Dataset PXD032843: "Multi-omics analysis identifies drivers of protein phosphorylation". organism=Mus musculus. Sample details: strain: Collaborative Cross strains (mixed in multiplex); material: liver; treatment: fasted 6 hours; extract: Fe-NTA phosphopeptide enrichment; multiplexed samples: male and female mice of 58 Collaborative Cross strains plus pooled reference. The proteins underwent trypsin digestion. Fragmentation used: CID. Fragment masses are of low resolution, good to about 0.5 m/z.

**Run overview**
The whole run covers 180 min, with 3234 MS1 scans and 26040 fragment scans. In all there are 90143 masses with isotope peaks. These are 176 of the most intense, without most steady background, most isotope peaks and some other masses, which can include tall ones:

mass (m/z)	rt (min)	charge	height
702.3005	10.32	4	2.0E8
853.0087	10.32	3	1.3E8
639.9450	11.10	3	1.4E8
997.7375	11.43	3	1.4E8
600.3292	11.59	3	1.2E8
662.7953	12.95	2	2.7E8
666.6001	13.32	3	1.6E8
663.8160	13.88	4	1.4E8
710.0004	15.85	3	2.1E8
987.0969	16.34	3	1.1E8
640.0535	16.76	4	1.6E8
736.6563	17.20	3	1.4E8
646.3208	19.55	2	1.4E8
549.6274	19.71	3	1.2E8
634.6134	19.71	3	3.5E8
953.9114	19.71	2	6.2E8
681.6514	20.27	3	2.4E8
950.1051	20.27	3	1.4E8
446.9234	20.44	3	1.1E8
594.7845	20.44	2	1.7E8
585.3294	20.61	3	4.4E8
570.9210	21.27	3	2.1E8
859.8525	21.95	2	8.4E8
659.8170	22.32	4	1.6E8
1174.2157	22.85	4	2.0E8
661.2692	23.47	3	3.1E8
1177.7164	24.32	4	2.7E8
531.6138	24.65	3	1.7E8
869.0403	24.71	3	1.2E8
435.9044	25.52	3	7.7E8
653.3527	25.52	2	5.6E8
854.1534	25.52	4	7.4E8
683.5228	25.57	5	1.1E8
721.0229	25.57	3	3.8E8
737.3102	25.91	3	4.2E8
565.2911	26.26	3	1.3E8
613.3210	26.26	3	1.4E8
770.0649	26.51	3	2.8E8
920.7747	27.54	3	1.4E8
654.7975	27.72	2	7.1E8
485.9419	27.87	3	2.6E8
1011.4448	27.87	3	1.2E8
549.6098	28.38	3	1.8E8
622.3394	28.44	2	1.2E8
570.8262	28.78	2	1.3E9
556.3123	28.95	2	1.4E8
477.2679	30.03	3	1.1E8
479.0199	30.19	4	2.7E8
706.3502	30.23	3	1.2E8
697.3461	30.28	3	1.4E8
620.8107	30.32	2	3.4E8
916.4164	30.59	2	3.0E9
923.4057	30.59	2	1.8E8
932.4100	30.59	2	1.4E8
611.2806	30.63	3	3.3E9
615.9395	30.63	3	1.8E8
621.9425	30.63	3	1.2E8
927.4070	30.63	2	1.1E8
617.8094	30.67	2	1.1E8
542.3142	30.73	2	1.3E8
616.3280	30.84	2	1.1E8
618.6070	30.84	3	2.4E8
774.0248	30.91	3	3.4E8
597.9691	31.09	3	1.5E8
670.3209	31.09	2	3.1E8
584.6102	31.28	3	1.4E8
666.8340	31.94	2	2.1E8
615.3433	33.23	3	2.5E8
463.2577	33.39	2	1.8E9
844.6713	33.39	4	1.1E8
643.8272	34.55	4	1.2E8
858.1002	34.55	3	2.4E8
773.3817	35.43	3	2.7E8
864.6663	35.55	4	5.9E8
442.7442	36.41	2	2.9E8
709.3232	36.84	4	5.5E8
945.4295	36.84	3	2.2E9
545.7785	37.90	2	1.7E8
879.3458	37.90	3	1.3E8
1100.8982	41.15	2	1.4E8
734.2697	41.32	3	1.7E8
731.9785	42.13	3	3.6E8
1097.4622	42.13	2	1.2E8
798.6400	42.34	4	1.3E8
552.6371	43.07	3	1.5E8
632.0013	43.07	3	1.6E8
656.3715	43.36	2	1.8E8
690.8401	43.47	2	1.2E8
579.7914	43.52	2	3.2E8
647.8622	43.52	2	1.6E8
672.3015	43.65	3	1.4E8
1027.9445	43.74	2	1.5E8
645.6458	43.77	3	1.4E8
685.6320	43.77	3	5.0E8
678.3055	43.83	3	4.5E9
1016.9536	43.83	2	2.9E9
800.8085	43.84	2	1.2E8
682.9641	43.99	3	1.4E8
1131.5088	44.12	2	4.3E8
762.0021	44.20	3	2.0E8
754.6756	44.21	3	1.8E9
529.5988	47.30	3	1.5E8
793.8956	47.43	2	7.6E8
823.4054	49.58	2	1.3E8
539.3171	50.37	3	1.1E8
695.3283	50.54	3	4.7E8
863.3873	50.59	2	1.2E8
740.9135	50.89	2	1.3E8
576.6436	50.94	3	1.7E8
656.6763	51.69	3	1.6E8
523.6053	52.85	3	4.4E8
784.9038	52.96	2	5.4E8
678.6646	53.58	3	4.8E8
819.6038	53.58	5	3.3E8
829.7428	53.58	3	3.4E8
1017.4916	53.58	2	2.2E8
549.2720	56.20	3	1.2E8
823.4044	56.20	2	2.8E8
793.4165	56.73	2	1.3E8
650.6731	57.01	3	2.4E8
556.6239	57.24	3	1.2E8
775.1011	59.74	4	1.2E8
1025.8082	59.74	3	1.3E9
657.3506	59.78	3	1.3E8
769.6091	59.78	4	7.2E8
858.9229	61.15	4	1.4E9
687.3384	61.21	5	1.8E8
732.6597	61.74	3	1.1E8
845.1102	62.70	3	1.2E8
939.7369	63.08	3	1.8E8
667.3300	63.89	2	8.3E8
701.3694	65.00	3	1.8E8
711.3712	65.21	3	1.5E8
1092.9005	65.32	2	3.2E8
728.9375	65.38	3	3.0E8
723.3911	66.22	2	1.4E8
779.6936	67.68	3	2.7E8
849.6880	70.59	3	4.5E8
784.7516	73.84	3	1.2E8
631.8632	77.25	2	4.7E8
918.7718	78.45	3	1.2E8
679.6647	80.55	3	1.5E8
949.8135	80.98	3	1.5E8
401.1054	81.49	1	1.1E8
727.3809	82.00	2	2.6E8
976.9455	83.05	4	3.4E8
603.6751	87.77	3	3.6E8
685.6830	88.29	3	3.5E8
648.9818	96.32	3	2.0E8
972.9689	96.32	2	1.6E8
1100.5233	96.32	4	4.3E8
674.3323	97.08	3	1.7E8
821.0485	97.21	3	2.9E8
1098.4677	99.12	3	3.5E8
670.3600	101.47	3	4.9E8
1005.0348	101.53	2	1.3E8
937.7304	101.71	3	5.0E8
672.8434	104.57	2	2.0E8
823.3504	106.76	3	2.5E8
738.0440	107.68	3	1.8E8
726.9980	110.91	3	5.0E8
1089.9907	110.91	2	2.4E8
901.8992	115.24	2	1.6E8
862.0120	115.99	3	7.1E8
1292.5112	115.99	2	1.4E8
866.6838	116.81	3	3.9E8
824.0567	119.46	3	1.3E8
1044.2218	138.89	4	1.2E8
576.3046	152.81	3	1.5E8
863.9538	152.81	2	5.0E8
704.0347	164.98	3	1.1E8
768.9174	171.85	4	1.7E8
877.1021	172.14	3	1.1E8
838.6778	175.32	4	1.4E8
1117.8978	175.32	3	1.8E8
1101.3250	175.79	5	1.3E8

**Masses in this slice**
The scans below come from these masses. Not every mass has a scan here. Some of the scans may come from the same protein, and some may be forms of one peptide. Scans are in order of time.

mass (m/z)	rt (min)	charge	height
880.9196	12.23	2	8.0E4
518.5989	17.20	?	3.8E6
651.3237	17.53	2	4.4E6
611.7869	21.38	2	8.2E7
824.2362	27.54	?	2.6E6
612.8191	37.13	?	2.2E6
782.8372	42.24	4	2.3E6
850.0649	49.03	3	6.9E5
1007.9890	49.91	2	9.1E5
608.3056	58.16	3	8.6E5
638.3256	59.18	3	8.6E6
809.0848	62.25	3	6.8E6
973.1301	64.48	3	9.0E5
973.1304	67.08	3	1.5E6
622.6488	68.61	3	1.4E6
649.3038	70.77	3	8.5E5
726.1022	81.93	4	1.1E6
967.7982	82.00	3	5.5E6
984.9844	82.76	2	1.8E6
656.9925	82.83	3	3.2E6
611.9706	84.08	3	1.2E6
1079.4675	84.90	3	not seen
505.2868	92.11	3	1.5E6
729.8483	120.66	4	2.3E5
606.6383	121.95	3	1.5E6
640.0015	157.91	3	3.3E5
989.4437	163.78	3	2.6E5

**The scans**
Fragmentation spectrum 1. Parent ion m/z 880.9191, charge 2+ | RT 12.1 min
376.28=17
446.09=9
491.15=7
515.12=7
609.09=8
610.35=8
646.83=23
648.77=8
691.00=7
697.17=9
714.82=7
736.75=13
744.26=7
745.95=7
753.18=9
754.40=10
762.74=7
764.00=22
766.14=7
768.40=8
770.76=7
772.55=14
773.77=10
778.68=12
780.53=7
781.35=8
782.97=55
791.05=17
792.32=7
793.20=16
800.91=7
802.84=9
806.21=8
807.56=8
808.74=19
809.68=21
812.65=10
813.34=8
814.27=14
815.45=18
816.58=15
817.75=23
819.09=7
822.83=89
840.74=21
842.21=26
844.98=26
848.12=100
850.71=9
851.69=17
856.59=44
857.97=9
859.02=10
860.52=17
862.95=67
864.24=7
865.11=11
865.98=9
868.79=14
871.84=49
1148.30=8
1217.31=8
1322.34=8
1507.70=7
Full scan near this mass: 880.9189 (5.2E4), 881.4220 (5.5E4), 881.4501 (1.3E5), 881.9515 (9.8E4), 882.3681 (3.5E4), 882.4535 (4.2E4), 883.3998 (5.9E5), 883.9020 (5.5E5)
Likeliest peptide: [TMT6plex]-SES[Phospho]AENHSYAK[TMT6plex]
Confidence: likely
Competing matches: [TMT6plex]-S[Phospho]ESAENHSYAK[TMT6plex], long shot
Peak assignments under the best match:
y1: 376.28
b2: 446.09
b3-H3PO4: 515.12
y3: 610.35
y4: 697.17
b5: 813.34
parent-H2O++: 871.84

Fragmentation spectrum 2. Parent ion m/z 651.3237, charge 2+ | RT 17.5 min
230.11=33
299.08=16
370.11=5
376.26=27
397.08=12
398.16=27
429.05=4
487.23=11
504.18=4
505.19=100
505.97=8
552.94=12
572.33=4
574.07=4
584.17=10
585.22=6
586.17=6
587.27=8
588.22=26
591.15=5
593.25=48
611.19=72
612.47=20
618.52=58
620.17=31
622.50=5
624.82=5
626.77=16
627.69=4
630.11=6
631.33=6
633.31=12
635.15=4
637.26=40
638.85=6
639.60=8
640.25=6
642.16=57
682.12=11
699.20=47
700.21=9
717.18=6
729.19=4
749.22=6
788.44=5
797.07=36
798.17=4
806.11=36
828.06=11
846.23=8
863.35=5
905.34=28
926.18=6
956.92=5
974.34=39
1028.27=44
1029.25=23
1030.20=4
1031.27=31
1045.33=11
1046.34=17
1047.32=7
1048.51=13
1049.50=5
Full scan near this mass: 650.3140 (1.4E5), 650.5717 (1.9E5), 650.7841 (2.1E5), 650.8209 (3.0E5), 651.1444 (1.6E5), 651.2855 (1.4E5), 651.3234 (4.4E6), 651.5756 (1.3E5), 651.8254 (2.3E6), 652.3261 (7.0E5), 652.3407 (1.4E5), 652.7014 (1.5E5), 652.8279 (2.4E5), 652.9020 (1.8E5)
Likeliest peptide: [TMT6plex]-S[Phospho]VGEDEK[TMT6plex]
Confidence: near certain
Peak assignments:
y1: 376.26
b1: 397.08
b2-H3PO4: 398.16
y2-H2O: 487.23
y2: 505.19
b3: 552.94
b4-H3PO4: 584.17
y3: 620.17
parent-H2O++: 642.16
b4: 682.12
b5-H3PO4: 699.20
b5-H3PO4 isotope: 700.21
y4: 749.22
b5: 797.07
b5 isotope: 798.17
y5: 806.11
y6: 905.34
b6: 926.18

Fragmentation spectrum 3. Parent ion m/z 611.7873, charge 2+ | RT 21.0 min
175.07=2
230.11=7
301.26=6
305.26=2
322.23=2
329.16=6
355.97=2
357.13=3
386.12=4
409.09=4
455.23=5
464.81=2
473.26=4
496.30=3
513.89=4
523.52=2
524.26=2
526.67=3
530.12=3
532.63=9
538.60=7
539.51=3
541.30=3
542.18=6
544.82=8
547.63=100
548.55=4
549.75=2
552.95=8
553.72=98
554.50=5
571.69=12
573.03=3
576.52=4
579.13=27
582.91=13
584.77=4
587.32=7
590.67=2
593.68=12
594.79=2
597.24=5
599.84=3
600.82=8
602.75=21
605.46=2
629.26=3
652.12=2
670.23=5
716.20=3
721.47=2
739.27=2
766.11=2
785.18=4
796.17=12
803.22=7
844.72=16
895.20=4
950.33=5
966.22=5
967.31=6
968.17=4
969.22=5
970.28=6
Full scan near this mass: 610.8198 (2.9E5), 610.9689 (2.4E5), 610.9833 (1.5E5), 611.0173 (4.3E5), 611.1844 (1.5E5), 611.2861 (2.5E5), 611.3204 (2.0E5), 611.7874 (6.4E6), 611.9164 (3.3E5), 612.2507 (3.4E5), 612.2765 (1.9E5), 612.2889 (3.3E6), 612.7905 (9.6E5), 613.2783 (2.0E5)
Likeliest peptide: [TMT6plex]-VGS[Phospho]SSSSFR
Confidence: toss-up
Competing matches: [TMT6plex]-VGSS[Phospho]SSSFR, long shot; [TMT6plex]-VGSSS[Phospho]SSFR, long shot
Peak assignments under the best match:
y1: 175.07
y2: 322.23
b1: 329.16
b2: 386.12
y3: 409.09
b3-H3PO4: 455.23
b4-H3PO4: 542.18
y5: 582.91
parent-H2O++: 602.75
b5-H3PO4: 629.26
y6-H2O: 652.12
y6: 670.23
b6-H3PO4: 716.20
y7-H3PO4: 739.27
y8-H3PO4 or b6-H2O: 796.17
b7-H3PO4: 803.22
b8-H3PO4: 950.33

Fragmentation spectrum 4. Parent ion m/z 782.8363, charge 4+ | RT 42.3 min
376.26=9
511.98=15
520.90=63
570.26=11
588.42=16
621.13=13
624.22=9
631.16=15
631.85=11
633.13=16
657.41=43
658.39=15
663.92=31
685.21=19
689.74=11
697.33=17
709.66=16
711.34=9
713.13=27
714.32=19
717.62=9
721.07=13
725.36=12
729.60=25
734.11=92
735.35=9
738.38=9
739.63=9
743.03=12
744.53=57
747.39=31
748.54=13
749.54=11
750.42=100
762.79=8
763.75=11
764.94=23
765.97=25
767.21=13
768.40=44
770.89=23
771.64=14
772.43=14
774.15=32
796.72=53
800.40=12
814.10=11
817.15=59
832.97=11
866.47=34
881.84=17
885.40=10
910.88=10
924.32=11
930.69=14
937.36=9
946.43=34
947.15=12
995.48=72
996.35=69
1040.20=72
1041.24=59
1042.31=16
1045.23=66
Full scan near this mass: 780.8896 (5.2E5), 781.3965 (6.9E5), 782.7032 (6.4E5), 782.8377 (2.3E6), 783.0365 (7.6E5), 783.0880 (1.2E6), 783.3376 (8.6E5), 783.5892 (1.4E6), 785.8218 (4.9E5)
Likeliest peptide: [TMT6plex]-EHHPEEGFS[Phospho]GSEVEEVPETPC[Carbamidomethyl]GSHR
Confidence: very likely
Competing matches: [TMT6plex]-EHHPEEGFSGS[Phospho]EVEEVPETPC[Carbamidomethyl]GSHR, long shot
Peak assignments under the best match:
y10++: 570.26
b9-H3PO4++ or b15-H3PO4+++: 631.16
b3: 633.13
b15+++: 663.92
y6: 713.13
y7: 814.10
b13-H3PO4++ or b12++: 817.15
b13++: 866.47
b14-H3PO4++: 881.84
y16++: 885.40
b14++: 930.69
b15-H3PO4++: 946.43
b15++: 995.48
y9: 1040.20
y9 isotope: 1041.24
b7 or b16++: 1045.23

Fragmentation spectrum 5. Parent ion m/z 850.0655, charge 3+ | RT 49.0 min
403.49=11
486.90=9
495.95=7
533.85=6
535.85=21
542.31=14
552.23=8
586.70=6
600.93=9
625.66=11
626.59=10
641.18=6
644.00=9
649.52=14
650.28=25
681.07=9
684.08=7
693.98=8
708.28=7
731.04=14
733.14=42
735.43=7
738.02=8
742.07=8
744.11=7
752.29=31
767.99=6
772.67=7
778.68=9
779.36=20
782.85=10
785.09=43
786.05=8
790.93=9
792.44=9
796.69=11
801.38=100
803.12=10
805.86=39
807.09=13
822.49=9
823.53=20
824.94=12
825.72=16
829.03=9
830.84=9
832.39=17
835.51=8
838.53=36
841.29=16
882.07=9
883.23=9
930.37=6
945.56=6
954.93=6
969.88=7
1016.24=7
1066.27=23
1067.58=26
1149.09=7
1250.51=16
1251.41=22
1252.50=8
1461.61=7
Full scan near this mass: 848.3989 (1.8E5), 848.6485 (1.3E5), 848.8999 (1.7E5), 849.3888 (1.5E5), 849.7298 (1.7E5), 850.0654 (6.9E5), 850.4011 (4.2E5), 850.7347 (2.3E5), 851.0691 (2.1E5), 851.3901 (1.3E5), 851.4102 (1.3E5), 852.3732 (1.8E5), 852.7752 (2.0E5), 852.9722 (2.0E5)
Likeliest peptide: [TMT6plex]-SRS[Phospho]PS[Phospho]PSPLPSPSPGSGPSAGPR
Confidence: toss-up
Competing matches: [TMT6plex]-SRS[Phospho]PSPS[Phospho]PLPSPSPGSGPSAGPR, long shot; [TMT6plex]-SRSPS[Phospho]PS[Phospho]PLPSPSPGSGPSAGPR, long shot
Peak assignments under the best match:
b5-H3PO4++: 403.49
y5: 486.90
b7-H3PO4++: 495.95
y12++: 533.85
b9-H3PO4++: 600.93
y14++: 625.66
y7: 641.18
b9++ or b10-H3PO4++: 649.52
y16++: 731.04
b11-H2O++ or b11-NH3++: 733.14
b11++: 742.07
y9: 785.09
y9 isotope: 786.05
b13-H2O++: 824.94
y10 or b14++: 882.07
y12: 1066.27
y22-H3PO4++: 1067.58
y14: 1250.51

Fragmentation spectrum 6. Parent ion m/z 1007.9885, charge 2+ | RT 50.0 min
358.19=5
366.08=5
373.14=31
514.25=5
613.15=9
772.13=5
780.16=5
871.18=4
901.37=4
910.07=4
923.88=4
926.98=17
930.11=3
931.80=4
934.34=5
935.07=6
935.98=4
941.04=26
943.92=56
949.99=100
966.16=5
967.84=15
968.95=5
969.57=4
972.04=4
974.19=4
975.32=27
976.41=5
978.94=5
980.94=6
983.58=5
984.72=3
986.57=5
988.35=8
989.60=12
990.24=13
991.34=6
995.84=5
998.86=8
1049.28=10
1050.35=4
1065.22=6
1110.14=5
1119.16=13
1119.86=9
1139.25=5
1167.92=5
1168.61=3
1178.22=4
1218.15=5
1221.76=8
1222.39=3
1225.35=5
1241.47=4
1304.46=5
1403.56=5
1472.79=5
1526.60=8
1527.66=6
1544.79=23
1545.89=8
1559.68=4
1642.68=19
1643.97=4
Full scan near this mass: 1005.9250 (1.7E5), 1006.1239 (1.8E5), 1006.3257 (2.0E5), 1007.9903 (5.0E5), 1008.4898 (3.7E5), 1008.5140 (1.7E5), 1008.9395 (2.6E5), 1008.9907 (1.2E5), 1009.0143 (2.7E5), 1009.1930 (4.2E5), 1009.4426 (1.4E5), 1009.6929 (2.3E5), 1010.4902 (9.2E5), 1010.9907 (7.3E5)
Likeliest peptide: [TMT6plex]-QSS[Phospho]VSSTASVNLGDPTR
Confidence: likely
Competing matches: [TMT6plex]-QS[Phospho]SVSSTASVNLGDPTR, long shot
Peak assignments under the best match:
b1: 358.19
y3: 373.14
b3-H3PO4: 514.25
b4-H3PO4: 613.15
b7: 986.57
parent-H2O++: 998.86
y13: 1304.46
y14: 1403.56
y15-H3PO4: 1472.79
b14-H3PO4: 1544.79
b14-H3PO4 isotope: 1545.89
y16-H3PO4: 1559.68
b14: 1642.68

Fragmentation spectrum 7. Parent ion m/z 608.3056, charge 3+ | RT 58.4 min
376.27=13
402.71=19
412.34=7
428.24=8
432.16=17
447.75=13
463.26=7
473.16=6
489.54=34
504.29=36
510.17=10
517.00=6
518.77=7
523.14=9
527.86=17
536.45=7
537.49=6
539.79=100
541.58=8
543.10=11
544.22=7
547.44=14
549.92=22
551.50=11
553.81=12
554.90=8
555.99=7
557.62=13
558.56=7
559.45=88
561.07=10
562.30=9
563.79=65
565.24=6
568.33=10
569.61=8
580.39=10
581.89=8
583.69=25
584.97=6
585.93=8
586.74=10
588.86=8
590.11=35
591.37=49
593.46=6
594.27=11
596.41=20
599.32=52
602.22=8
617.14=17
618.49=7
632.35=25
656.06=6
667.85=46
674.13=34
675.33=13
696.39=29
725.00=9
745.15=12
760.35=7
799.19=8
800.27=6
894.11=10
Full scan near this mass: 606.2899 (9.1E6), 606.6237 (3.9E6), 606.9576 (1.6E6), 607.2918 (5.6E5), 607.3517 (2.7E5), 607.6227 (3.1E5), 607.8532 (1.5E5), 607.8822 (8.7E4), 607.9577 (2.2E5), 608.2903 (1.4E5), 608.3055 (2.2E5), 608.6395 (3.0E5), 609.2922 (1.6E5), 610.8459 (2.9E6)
Likeliest peptide: [TMT6plex]-VGS[Phospho]AGAAALAAGGAGGAER
Confidence: near certain
Peak assignments:
y4: 432.16
b9++: 504.29
y13++: 536.45
b10++: 539.79
y6-NH3: 543.10
parent-H2O+++: 602.22
y7: 617.14
b13++: 632.35
b14++: 667.85
y8: 674.13
b15++: 696.39
b16++: 725.00
y9: 745.15
b17++: 760.35
b8: 894.11

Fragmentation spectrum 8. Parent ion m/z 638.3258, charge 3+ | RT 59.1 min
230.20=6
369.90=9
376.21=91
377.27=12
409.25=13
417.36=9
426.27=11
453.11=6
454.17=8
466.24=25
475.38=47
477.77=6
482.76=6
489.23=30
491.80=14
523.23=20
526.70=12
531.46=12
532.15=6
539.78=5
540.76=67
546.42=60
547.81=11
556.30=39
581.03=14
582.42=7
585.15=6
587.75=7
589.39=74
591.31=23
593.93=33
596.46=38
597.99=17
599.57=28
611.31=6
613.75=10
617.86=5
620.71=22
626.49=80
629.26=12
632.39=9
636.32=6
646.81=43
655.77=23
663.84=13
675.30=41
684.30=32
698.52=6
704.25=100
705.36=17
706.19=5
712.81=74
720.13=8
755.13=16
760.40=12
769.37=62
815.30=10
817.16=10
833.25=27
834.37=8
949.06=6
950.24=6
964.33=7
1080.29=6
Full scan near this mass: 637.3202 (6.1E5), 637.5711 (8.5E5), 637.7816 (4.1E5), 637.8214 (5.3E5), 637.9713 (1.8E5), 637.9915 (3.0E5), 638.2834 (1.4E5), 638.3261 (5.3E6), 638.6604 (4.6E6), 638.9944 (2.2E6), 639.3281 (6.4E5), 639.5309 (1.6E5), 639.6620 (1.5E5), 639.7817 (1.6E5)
Likeliest peptide: [TMT6plex]-SHS[Phospho]ITNMETGGLK[TMT6plex]
Confidence: likely
Competing matches: [TMT6plex]-SHSIT[Phospho]NMETGGLK[TMT6plex], long shot; [TMT6plex]-S[Phospho]HSITNMETGGLK[TMT6plex], long shot
Peak assignments under the best match:
y1: 376.21
y1 isotope: 377.27
y6++: 417.36
b6-H3PO4++ or a2: 426.27
b2: 454.17
b6-H2O++: 466.24
b6++: 475.38
y7++: 482.76
y2: 489.23
b7-H3PO4++: 491.80
b3-H3PO4: 523.23
y8++: 539.78
b7++: 540.76
y3: 546.42
b8-H3PO4++: 556.30
parent-H2O+++: 632.39
b4-H3PO4: 636.32
y10++: 646.81
b9++: 655.77
b11-H3PO4++: 663.84
b10-H2O++: 675.30
b10++: 684.30
y5: 704.25
y5 isotope: 705.36
b11++: 712.81
b12-H3PO4++: 720.13
b12-H2O++: 760.40
b12++: 769.37
b5-H2O: 817.16
y6: 833.25
y6 isotope: 834.37
y7: 964.33
b7: 1080.29

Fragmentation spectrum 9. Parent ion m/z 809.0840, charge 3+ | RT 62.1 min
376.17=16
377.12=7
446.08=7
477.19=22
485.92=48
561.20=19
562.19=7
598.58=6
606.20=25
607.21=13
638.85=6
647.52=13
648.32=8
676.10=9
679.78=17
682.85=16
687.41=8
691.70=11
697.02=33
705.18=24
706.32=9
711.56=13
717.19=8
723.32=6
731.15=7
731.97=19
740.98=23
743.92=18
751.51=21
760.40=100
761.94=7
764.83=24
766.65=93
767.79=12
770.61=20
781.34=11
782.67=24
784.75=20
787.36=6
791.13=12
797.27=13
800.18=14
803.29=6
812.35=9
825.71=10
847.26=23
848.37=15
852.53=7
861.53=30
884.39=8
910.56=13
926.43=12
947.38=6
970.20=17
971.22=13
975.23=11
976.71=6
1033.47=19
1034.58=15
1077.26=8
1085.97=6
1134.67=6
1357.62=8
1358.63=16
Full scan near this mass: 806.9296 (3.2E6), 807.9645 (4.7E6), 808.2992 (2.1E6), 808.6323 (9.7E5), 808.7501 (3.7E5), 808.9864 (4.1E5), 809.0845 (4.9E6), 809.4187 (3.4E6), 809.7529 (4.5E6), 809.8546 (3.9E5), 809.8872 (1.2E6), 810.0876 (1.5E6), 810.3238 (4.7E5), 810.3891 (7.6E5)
Likeliest peptide: [TMT6plex]-SEDRPSS[Phospho]PQVSVAAVETK[TMT6plex]
Confidence: likely
Competing matches: [TMT6plex]-SEDRPS[Phospho]SPQVSVAAVETK[TMT6plex], long shot
Peak assignments under the best match:
y1: 376.17
b2: 446.08
y2: 477.19
b7-H3PO4++: 485.92
b3: 561.20
b3 isotope: 562.19
b9-H3PO4++: 598.58
y3: 606.20
y3 isotope: 607.21
b9++ or b10-H3PO4++: 647.52
y11++: 679.78
b11-H3PO4++: 691.70
b10++: 697.02
y4: 705.18
y4 isotope: 706.32
b4: 717.19
b11-H2O++: 731.15
b12-H3PO4++: 740.98
b5-NH3 or y13-H2O++: 797.27
parent-H2O+++: 803.29
y6: 847.26
y6 isotope: 848.37
b15-H3PO4++: 861.53
b6-NH3 or y15-H3PO4++: 884.39
b15++: 910.56
b17-H3PO4++: 976.71
y8: 1033.47
y8 isotope: 1034.58
y11: 1357.62

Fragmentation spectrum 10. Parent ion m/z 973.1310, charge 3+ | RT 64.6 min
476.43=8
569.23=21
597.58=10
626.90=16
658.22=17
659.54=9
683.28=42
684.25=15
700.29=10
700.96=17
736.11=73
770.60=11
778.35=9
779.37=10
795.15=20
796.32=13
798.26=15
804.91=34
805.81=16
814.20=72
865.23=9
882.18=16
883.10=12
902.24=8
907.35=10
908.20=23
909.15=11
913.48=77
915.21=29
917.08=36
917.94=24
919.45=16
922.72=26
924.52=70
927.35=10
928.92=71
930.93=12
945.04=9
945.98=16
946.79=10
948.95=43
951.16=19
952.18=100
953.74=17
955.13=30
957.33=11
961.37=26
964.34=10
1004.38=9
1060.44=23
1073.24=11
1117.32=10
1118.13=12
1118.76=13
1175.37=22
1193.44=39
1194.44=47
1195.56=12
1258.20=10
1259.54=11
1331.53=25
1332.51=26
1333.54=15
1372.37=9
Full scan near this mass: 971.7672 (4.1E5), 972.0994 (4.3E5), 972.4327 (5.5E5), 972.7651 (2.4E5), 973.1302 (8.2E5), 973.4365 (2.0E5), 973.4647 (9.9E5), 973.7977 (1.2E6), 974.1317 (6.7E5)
Likeliest peptide: [TMT6plex]-TQAQHSSPGEM[Oxidation]ASS[Phospho]PQGLDNPALLR
Confidence: very likely
Competing matches: [TMT6plex]-TQAQHSSPGEM[Oxidation]AS[Phospho]SPQGLDNPALLR, long shot
Peak assignments under the best match:
y5: 569.23
b10++: 626.90
b4: 658.22
y6: 683.28
y6 isotope: 684.25
b11++: 700.29
b12++: 736.11
b5-NH3: 778.35
b13++: 779.37
b5: 795.15
b5 isotope: 796.32
y7: 798.26
b14-H3PO4++: 814.20
b6-NH3: 865.23
b6: 882.18
b17-H3PO4++: 955.13
b18++: 1060.44
b19++: 1118.13
b20++ or y11-H2O: 1175.37
y11: 1193.44
y22++: 1194.44
b24++: 1372.37

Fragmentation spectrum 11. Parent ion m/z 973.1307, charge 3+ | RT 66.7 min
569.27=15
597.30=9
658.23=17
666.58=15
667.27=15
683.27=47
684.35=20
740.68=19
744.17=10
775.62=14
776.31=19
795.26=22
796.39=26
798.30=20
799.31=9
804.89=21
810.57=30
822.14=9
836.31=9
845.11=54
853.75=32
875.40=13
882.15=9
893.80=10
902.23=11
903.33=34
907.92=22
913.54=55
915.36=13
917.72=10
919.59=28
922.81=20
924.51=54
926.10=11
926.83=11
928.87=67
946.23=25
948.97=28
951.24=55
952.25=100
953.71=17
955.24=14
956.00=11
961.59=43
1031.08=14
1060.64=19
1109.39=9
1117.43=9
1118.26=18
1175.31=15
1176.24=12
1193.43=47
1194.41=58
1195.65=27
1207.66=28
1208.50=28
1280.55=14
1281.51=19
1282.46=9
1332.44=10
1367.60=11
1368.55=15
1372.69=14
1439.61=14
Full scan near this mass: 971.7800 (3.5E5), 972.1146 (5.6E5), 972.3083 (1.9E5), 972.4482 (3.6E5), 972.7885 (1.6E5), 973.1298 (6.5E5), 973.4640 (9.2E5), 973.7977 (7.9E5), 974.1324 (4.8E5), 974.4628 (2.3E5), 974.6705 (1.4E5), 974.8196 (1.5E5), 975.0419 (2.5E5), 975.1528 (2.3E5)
The same precursor as scan 10, but 2 min later. A modification may sit on another residue here, which would move the fragments between the two sites. Recurring here: that scan's b5, b6, b18++, y5, y6, y7, y11 and y22++.
Likeliest peptide: [TMT6plex]-TQAQHSS[Phospho]PGEM[Oxidation]ASSPQGLDNPALLR
Confidence: likely
Competing matches: [TMT6plex]-TQAQHS[Phospho]SPGEM[Oxidation]ASSPQGLDNPALLR, long shot
Peak assignments under the best match:
y5: 569.27
y11++: 597.30
b4: 658.23
y6: 683.27
b12++: 775.62
b5: 795.26
y7: 798.30
y7 isotope: 799.31
b14-H2O++: 853.75
b6: 882.15
b7-H3PO4: 951.24
b18++: 1060.64
y11: 1193.43
y22++: 1194.41
y12: 1280.55
b10: 1332.44
y13: 1367.60

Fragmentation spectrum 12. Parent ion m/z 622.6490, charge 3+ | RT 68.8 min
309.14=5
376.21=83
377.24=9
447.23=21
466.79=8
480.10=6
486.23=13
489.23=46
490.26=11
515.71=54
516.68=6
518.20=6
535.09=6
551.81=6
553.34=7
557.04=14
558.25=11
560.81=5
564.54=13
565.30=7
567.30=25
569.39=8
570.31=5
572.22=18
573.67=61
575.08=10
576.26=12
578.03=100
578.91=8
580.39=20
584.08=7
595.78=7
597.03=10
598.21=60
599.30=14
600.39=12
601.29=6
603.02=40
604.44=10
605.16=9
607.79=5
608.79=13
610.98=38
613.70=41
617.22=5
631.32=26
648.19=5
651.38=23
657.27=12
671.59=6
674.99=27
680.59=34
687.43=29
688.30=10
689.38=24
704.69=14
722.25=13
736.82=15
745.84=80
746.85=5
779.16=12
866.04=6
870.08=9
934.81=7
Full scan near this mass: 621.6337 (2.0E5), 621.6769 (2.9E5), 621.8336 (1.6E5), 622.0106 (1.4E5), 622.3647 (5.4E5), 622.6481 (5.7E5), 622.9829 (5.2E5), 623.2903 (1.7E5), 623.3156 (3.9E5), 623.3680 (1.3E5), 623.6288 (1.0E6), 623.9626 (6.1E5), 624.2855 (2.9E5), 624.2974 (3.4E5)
Likeliest peptide: [TMT6plex]-SYLEGSS[Phospho]DTQLK[TMT6plex]
Confidence: toss-up
Competing matches: [TMT6plex]-SYLEGS[Phospho]SDTQLK[TMT6plex], long shot; [TMT6plex]-SYLEGSSDT[Phospho]QLK[TMT6plex], long shot
Peak assignments under the best match:
y3++: 309.14
y1: 376.21
y1 isotope: 377.24
b2: 480.10
y2: 489.23
y2 isotope: 490.26
y3: 617.22
b10++: 689.38
b4: 722.25
b11-H2O++: 736.82
b11++: 745.84
b5: 779.16

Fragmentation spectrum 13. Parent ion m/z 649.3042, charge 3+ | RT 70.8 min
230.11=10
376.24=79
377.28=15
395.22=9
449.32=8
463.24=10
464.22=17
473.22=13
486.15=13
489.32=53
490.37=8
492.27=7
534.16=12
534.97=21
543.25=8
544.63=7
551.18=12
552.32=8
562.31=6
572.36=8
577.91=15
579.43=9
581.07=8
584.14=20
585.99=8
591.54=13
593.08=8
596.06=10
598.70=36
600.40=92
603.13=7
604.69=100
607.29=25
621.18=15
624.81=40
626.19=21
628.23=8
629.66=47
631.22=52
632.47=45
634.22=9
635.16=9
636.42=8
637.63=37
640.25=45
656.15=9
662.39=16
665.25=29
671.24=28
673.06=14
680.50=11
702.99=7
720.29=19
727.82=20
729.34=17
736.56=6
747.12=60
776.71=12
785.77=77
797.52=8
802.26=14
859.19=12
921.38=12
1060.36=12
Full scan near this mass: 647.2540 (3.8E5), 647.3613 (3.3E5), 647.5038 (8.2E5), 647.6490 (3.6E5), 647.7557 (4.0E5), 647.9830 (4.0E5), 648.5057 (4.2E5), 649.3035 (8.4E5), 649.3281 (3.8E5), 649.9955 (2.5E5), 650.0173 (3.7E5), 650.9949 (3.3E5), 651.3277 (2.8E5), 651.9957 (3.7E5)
Likeliest peptide: [TMT6plex]-SY[Phospho]LEGSS[Phospho]DTQLK[TMT6plex]
Confidence: long shot
Competing matches: [TMT6plex]-SY[Phospho]LEGS[Phospho]SDTQLK[TMT6plex], long shot; [TMT6plex]-SY[Phospho]LEGSSDT[Phospho]QLK[TMT6plex], long shot; [TMT6plex]-S[Phospho]YLEGSS[Phospho]DTQLK[TMT6plex], long shot
Peak assignments under the best match:
y1: 376.24
y1 isotope: 377.28
y2: 489.32
y2 isotope: 490.37
y7++: 544.63
y9++: 637.63
b9++: 665.25
b10-H3PO4++: 680.50
b10-H2O++: 720.29
b10++: 729.34
b11++: 785.77
b4: 802.26
b5: 859.19

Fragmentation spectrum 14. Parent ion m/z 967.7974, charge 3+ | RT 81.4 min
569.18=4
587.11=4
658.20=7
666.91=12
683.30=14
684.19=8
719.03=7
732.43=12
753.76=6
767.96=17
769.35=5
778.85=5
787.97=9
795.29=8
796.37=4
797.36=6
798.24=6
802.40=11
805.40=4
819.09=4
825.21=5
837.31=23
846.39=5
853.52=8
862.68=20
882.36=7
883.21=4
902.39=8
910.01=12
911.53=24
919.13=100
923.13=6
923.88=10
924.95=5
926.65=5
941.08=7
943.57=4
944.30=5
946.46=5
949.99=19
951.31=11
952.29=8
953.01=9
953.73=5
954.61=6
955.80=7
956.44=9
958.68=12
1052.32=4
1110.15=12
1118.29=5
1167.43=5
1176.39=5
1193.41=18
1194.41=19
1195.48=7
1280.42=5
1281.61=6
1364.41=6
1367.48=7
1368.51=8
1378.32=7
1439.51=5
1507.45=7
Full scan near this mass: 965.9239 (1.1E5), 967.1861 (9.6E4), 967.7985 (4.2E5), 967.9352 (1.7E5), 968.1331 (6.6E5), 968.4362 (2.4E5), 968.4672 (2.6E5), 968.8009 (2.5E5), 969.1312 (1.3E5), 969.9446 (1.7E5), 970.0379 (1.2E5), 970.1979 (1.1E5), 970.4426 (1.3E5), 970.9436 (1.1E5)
Against scan 10, this peptide measures about 16.00 Da lighter. The peaks in common include scan 10's b4, b5, b6, y5, y6 and y11. Shifted by that mass, divided by the ion's charge: scan 10's b18++ to 1052.32, b19++ to 1110.15.
Likeliest peptide: [TMT6plex]-TQAQHSS[Phospho]PGEMASSPQGLDNPALLR
Confidence: very likely
Competing matches: [TMT6plex]-TQAQHS[Phospho]SPGEMASSPQGLDNPALLR, long shot
Peak assignments under the best match:
y5: 569.18
b4: 658.20
b10++: 666.91
y6: 683.30
b12-H3PO4++: 719.03
b11++: 732.43
b12++: 767.96
b5: 795.29
b5 isotope: 796.37
b13-H2O++: 802.40
b6: 882.36
b6 isotope: 883.21
y8: 911.53
b7-H3PO4 or y9-NH3: 951.31
b16-H2O++ or b16-NH3++: 958.68
b18++: 1052.32
b19++: 1110.15
y11: 1193.41
y13: 1367.48

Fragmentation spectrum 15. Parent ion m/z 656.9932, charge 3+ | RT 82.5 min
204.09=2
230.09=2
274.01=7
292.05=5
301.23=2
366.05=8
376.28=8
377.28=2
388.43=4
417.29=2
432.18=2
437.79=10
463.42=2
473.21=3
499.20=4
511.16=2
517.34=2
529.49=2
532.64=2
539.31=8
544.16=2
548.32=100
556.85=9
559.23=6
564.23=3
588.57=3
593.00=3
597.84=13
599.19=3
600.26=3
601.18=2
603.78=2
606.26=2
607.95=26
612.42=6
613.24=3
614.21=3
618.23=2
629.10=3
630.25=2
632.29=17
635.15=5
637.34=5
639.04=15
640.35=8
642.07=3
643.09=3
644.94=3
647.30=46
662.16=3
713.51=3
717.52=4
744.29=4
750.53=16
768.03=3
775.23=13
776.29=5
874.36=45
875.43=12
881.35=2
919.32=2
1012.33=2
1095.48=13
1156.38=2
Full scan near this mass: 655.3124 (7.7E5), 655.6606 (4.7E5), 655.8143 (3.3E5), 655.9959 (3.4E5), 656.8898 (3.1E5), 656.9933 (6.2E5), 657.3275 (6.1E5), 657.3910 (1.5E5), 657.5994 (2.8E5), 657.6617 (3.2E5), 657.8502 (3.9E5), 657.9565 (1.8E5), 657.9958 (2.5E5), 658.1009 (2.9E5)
Likeliest peptide: [TMT6plex]-STPFIVPSS[Phospho]PTEQGGR
Confidence: very likely
Competing matches: [TMT6plex]-STPFIVPS[Phospho]SPTEQGGR, long shot
Peak assignments under the best match:
y4: 417.29
b6++: 437.79
y10-H3PO4++: 499.20
y10-H2O++: 539.31
y10++: 548.32
b9-H3PO4++: 564.23
y11++: 597.84
y6: 647.30
y7: 744.29
b5: 775.23
b6: 874.36
b6 isotope: 875.43
y10: 1095.48

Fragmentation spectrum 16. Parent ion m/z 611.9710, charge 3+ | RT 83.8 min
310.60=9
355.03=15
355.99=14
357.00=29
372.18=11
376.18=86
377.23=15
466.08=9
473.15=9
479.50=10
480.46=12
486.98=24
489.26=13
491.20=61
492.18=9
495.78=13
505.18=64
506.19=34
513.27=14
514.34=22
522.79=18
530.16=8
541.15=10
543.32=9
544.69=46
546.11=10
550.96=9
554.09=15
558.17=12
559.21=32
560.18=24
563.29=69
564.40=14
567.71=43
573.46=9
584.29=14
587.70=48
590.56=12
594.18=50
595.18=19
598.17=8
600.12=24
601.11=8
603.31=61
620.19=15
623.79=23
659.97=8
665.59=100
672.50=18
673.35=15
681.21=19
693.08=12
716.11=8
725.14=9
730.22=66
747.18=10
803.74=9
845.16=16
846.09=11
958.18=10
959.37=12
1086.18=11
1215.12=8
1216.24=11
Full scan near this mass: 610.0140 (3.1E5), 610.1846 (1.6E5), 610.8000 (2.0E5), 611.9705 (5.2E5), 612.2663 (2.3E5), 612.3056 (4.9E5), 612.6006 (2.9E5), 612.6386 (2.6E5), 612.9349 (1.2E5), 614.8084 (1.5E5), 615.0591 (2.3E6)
Likeliest peptide: [TMT6plex]-SM[Oxidation]T[Phospho]AELEELEK[TMT6plex]
Confidence: likely
Competing matches: [TMT6plex]-S[Phospho]M[Oxidation]TAELEELEK[TMT6plex], long shot
Peak assignments under the best match:
y1: 376.18
y1 isotope: 377.23
y2: 505.18
b7++: 544.69
b9++: 665.59
b4: 716.11
b10++: 730.22
y4 or b5-H3PO4: 747.18
b5: 845.16
b5 isotope: 846.09
b6: 958.18
b8: 1216.24

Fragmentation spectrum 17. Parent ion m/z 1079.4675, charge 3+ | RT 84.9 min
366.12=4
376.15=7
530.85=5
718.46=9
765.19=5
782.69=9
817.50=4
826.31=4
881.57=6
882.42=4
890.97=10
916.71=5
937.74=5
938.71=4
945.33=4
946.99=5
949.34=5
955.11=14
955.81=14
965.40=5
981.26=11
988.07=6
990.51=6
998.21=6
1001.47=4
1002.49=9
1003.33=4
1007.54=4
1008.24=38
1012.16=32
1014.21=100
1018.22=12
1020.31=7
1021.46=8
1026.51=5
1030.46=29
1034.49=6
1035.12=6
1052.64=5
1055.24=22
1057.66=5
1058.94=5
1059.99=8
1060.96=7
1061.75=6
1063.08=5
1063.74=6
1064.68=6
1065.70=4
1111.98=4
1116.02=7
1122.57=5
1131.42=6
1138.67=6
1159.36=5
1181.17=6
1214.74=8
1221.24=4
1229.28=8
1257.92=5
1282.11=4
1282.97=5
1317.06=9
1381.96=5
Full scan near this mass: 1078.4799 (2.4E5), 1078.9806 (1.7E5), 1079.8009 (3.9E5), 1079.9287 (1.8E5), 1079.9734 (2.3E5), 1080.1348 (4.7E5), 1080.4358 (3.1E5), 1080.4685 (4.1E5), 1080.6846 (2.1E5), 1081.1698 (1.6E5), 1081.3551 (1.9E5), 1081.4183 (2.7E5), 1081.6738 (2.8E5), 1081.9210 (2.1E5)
Likeliest peptide: [TMT6plex]-HIVNHDDVFEESEELS[Phospho]S[Phospho]DEEMK[TMT6plex]
Confidence: near certain
Peak assignments:
b10++: 718.46
b13++: 890.97
b14++: 955.81
b15++: 1012.16
y6-NH3 or y14-H2O++: 1030.46
y7: 1214.74

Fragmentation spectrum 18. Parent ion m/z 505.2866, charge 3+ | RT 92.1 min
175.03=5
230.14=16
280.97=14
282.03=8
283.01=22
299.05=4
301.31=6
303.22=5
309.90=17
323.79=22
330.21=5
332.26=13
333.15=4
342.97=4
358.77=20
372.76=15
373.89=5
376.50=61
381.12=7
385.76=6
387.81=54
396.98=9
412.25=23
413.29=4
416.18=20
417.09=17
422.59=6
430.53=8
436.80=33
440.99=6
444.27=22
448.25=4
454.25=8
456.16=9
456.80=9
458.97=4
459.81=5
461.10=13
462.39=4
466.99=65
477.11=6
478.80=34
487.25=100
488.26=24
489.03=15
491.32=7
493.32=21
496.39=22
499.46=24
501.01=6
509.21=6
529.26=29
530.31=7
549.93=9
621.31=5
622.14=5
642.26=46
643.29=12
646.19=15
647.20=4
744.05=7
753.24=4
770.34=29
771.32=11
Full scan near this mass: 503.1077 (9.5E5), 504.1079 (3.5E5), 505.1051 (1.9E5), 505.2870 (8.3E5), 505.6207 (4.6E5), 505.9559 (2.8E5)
Likeliest peptide: [TMT6plex]-S[Phospho]LPHQLLLQR
Confidence: near certain
Peak assignments:
y1: 175.03
b4-H3PO4++: 323.79
b4++: 372.76
y6++: 385.76
b5-H3PO4++: 387.81
b1: 396.98
b2-H3PO4: 412.25
b2-H3PO4 isotope: 413.29
y3: 416.18
b5++: 436.80
b6-H3PO4++: 444.27
y7++: 454.25
b6++: 493.32
parent-H2O+++: 499.46
b7-H3PO4++: 501.01
b3-H3PO4: 509.21
y4: 529.26
y4 isotope: 530.31
b7++: 549.93
b9-H3PO4++: 621.31
y5: 642.26
y5 isotope: 643.29
b4-H3PO4: 646.19
b4-H3PO4 isotope: 647.20
y6: 770.34
y6 isotope: 771.32

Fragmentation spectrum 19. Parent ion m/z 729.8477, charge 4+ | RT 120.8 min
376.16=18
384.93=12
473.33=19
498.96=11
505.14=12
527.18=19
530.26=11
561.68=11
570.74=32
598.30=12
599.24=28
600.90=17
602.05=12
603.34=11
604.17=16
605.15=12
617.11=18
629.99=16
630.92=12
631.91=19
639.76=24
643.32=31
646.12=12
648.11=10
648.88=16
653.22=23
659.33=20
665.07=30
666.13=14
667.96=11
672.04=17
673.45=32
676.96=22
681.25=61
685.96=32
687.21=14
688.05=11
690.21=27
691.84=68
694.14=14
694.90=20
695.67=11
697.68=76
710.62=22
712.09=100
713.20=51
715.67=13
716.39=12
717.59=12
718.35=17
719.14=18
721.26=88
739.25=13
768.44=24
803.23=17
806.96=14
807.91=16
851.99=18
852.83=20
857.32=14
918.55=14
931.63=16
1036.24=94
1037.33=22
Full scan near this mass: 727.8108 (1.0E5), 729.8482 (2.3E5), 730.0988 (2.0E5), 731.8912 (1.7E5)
Likeliest peptide: [TMT6plex]-EEC[Carbamidomethyl]PEAMEVETSVISIDS[Phospho]PQK[TMT6plex]
Confidence: likely
Competing matches: [TMT6plex]-EEC[Carbamidomethyl]PEAMEVETS[Phospho]VISIDSPQK[TMT6plex], long shot; [TMT6plex]-EEC[Carbamidomethyl]PEAMEVETSVIS[Phospho]IDSPQK[TMT6plex], long shot; [TMT6plex]-EEC[Carbamidomethyl]PEAMEVET[Phospho]SVISIDSPQK[TMT6plex], long shot
Peak assignments under the best match:
y1: 376.16
y10++: 691.84
b10++: 717.59
y4: 768.44
y12++: 806.96

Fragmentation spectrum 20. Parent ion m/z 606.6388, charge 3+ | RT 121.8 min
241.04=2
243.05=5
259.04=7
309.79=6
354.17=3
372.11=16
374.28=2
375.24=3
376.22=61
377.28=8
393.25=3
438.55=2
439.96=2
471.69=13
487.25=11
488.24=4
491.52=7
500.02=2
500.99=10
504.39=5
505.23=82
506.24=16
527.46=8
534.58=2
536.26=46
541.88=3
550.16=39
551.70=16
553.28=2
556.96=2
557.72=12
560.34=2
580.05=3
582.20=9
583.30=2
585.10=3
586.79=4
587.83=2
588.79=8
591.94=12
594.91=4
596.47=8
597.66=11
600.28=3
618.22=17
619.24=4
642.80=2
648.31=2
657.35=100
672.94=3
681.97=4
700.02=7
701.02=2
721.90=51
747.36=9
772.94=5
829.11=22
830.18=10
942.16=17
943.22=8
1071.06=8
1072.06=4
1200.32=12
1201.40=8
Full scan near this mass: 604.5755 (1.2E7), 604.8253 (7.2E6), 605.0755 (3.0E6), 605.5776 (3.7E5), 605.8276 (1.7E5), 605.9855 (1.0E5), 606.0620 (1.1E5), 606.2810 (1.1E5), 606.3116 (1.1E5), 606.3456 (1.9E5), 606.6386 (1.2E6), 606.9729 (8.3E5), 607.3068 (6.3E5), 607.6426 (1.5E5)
Likeliest peptide: [TMT6plex]-S[Phospho]MTAELEELEK[TMT6plex]
Confidence: toss-up
Competing matches: [TMT6plex]-SMT[Phospho]AELEELEK[TMT6plex], toss-up
Peak assignments under the best match:
y1: 376.22
y1 isotope: 377.28
y5++: 438.55
b6++: 471.69
b7-H3PO4++ or y2-H2O: 487.25
a2: 500.02
y2: 505.23
y2 isotope: 506.24
b7++: 536.26
b8-H3PO4++: 551.70
y3-H2O: 600.28
y3: 618.22
y3 isotope: 619.24
b9++: 657.35
b10-H3PO4++: 672.94
b4: 700.02
b4 isotope: 701.02
b10++: 721.90
y4: 747.36
b5: 829.11
b5 isotope: 830.18
b6: 942.16
b6 isotope: 943.22
b7: 1071.06
b7 isotope: 1072.06
b8: 1200.32
b8 isotope: 1201.40

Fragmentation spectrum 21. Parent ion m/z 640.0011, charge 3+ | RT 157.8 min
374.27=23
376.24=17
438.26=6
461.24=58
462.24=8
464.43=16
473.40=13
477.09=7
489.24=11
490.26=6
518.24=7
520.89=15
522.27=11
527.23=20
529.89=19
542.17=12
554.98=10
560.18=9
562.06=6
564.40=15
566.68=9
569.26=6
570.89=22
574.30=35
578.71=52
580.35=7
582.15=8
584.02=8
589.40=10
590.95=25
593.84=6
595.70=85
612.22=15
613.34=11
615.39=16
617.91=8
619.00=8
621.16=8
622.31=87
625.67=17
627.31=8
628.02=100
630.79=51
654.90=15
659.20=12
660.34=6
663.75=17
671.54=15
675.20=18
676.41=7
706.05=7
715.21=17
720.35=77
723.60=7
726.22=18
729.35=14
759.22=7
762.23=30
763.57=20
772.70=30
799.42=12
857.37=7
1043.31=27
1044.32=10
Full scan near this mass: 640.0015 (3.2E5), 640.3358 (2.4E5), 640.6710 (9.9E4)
Likeliest peptide: [TMT6plex]-LFSS[Phospho]LGELSTISAQR
Confidence: toss-up
Competing matches: [TMT6plex]-LFS[Phospho]SLGELSTISAQR, toss-up
Peak assignments under the best match:
y3: 374.27
y8++: 438.26
y4: 461.24
b7-H3PO4++: 473.40
b7++ or y10-H2O++: 522.27
b8-H3PO4++: 529.89
y5: 574.30
b8++: 578.71
b9++: 622.31
y12++: 671.54
y6: 675.20
y13++: 715.21
b11-H2O++: 720.35
b4-H2O: 726.22
b11++: 729.35
y7: 762.23
b12++: 772.70
b5: 857.37
b7: 1043.31
b7 isotope: 1044.32

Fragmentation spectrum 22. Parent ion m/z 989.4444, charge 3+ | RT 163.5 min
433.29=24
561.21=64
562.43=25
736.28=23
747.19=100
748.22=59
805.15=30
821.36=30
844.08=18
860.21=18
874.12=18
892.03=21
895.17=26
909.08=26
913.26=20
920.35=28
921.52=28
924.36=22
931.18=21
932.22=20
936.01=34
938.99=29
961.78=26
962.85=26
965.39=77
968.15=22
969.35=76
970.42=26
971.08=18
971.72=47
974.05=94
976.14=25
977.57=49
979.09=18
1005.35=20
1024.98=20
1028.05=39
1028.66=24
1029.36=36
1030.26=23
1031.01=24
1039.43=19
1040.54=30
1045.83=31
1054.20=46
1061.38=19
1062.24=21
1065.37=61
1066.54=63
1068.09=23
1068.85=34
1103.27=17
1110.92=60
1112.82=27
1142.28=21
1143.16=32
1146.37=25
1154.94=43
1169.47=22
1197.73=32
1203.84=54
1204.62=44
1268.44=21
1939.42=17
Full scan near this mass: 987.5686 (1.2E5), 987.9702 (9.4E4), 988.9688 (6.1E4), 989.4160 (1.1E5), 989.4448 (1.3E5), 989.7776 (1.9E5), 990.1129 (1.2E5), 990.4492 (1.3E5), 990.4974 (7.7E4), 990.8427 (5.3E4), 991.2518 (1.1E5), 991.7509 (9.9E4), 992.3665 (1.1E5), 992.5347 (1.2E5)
Likeliest peptide: [TMT6plex]-TEDVMFISDNES[Phospho]FNPALWEEQR
Confidence: likely
Competing matches: [TMT6plex]-TEDVMFIS[Phospho]DNESFNPALWEEQR, long shot
Peak assignments under the best match:
y4: 561.21
y5: 747.19
y5 isotope: 748.22
b5: 805.15
y6: 860.21
y7-H2O or b13++: 913.26
a6: 924.36
y7: 931.18
b15-H3PO4++: 969.35
b16-H3PO4++: 1005.35
b16++: 1054.20
b17-H3PO4++: 1061.38
b7: 1065.37
b17++: 1110.92
y9: 1142.28
b18-H3PO4++: 1154.94
b18++: 1203.84
b19++: 1268.44

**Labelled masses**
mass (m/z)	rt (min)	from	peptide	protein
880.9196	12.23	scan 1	[TMT6plex]-SES[Phospho]AENHSYAK[TMT6plex] (uncertain)	Erbin, if the peptide is right
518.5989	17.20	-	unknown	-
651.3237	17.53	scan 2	[TMT6plex]-S[Phospho]VGEDEK[TMT6plex]	Shank3
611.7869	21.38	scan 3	[TMT6plex]-VGS[Phospho]SSSSFR (site uncertain)	Krt8 (or a close relative)
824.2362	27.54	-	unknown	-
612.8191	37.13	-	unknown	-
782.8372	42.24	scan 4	[TMT6plex]-EHHPEEGFS[Phospho]GSEVEEVPETPC[Carbamidomethyl]GSHR (site uncertain)	Tp53bp1
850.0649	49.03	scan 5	[TMT6plex]-SRS[Phospho]PS[Phospho]PSPLPSPSPGSGPSAGPR (site uncertain)	Shank3
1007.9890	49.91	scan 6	[TMT6plex]-QSS[Phospho]VSSTASVNLGDPTR (site uncertain)	Erbin
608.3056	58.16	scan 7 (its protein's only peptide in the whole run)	[TMT6plex]-VGS[Phospho]AGAAALAAGGAGGAER	Dync2i2 (rests on one peptide)
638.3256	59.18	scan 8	[TMT6plex]-SHS[Phospho]ITNMETGGLK[TMT6plex] (site uncertain)	Erbin
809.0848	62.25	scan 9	[TMT6plex]-SEDRPSS[Phospho]PQVSVAAVETK[TMT6plex] (site uncertain)	Tp53bp1
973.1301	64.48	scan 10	[TMT6plex]-TQAQHSSPGEM[Oxidation]ASS[Phospho]PQGLDNPALLR (site uncertain)	Ddi2
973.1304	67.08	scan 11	[TMT6plex]-TQAQHSS[Phospho]PGEM[Oxidation]ASSPQGLDNPALLR (site uncertain)	Ddi2
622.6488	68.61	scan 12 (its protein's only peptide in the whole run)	[TMT6plex]-SYLEGSS[Phospho]DTQLK[TMT6plex] (site uncertain)	Ddx20 (rests on one peptide)
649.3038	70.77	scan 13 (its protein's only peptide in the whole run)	[TMT6plex]-SY[Phospho]LEGSS[Phospho]DTQLK[TMT6plex] (only a guess)	Ddx20, if the peptide is right (rests on one peptide)
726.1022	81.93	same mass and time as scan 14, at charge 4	[TMT6plex]-TQAQHSS[Phospho]PGEMASSPQGLDNPALLR (site uncertain)	Ddi2
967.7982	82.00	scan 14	[TMT6plex]-TQAQHSS[Phospho]PGEMASSPQGLDNPALLR (site uncertain)	Ddi2
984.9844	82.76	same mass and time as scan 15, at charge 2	[TMT6plex]-STPFIVPSS[Phospho]PTEQGGR (site uncertain)	Tp53bp1
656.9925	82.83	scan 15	[TMT6plex]-STPFIVPSS[Phospho]PTEQGGR (site uncertain)	Tp53bp1
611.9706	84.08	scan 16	[TMT6plex]-SM[Oxidation]T[Phospho]AELEELEK[TMT6plex] (site uncertain)	a variant or close relative of Shank3
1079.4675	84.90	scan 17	[TMT6plex]-HIVNHDDVFEESEELS[Phospho]S[Phospho]DEEMK[TMT6plex]	Erbin
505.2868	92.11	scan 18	[TMT6plex]-S[Phospho]LPHQLLLQR	Shank3
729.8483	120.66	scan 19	[TMT6plex]-EEC[Carbamidomethyl]PEAMEVETSVISIDS[Phospho]PQK[TMT6plex] (site uncertain)	Tp53bp1
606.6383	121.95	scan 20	[TMT6plex]-S[Phospho]MTAELEELEK[TMT6plex] (site uncertain)	a variant or close relative of Shank3
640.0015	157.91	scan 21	[TMT6plex]-LFSS[Phospho]LGELSTISAQR (site uncertain)	Shank3
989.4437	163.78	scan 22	[TMT6plex]-TEDVMFISDNES[Phospho]FNPALWEEQR (site uncertain)	Erbin

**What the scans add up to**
- Scans 2, 5, 16, 18, 20 and 21: 5 peptides of SH3 and multiple ankyrin repeat domains protein 3 (Shank3, Q4ACU6) or of its close relatives.
- Scans 4, 9, 15 and 19: 4 peptides of TP53-binding protein 1 (Tp53bp1, P70399). These scans cover residues 262-279, 374-389, 644-668 and 702-722 of its 1969 residues.
- Scans 6, 8, 17 and 22: 4 peptides of Erbin (Erbin, Q80TH2). These scans cover residues 433-454, 584-605, 867-879 and 1075-1091 of its 1402 residues. Scan 1 may belong here too.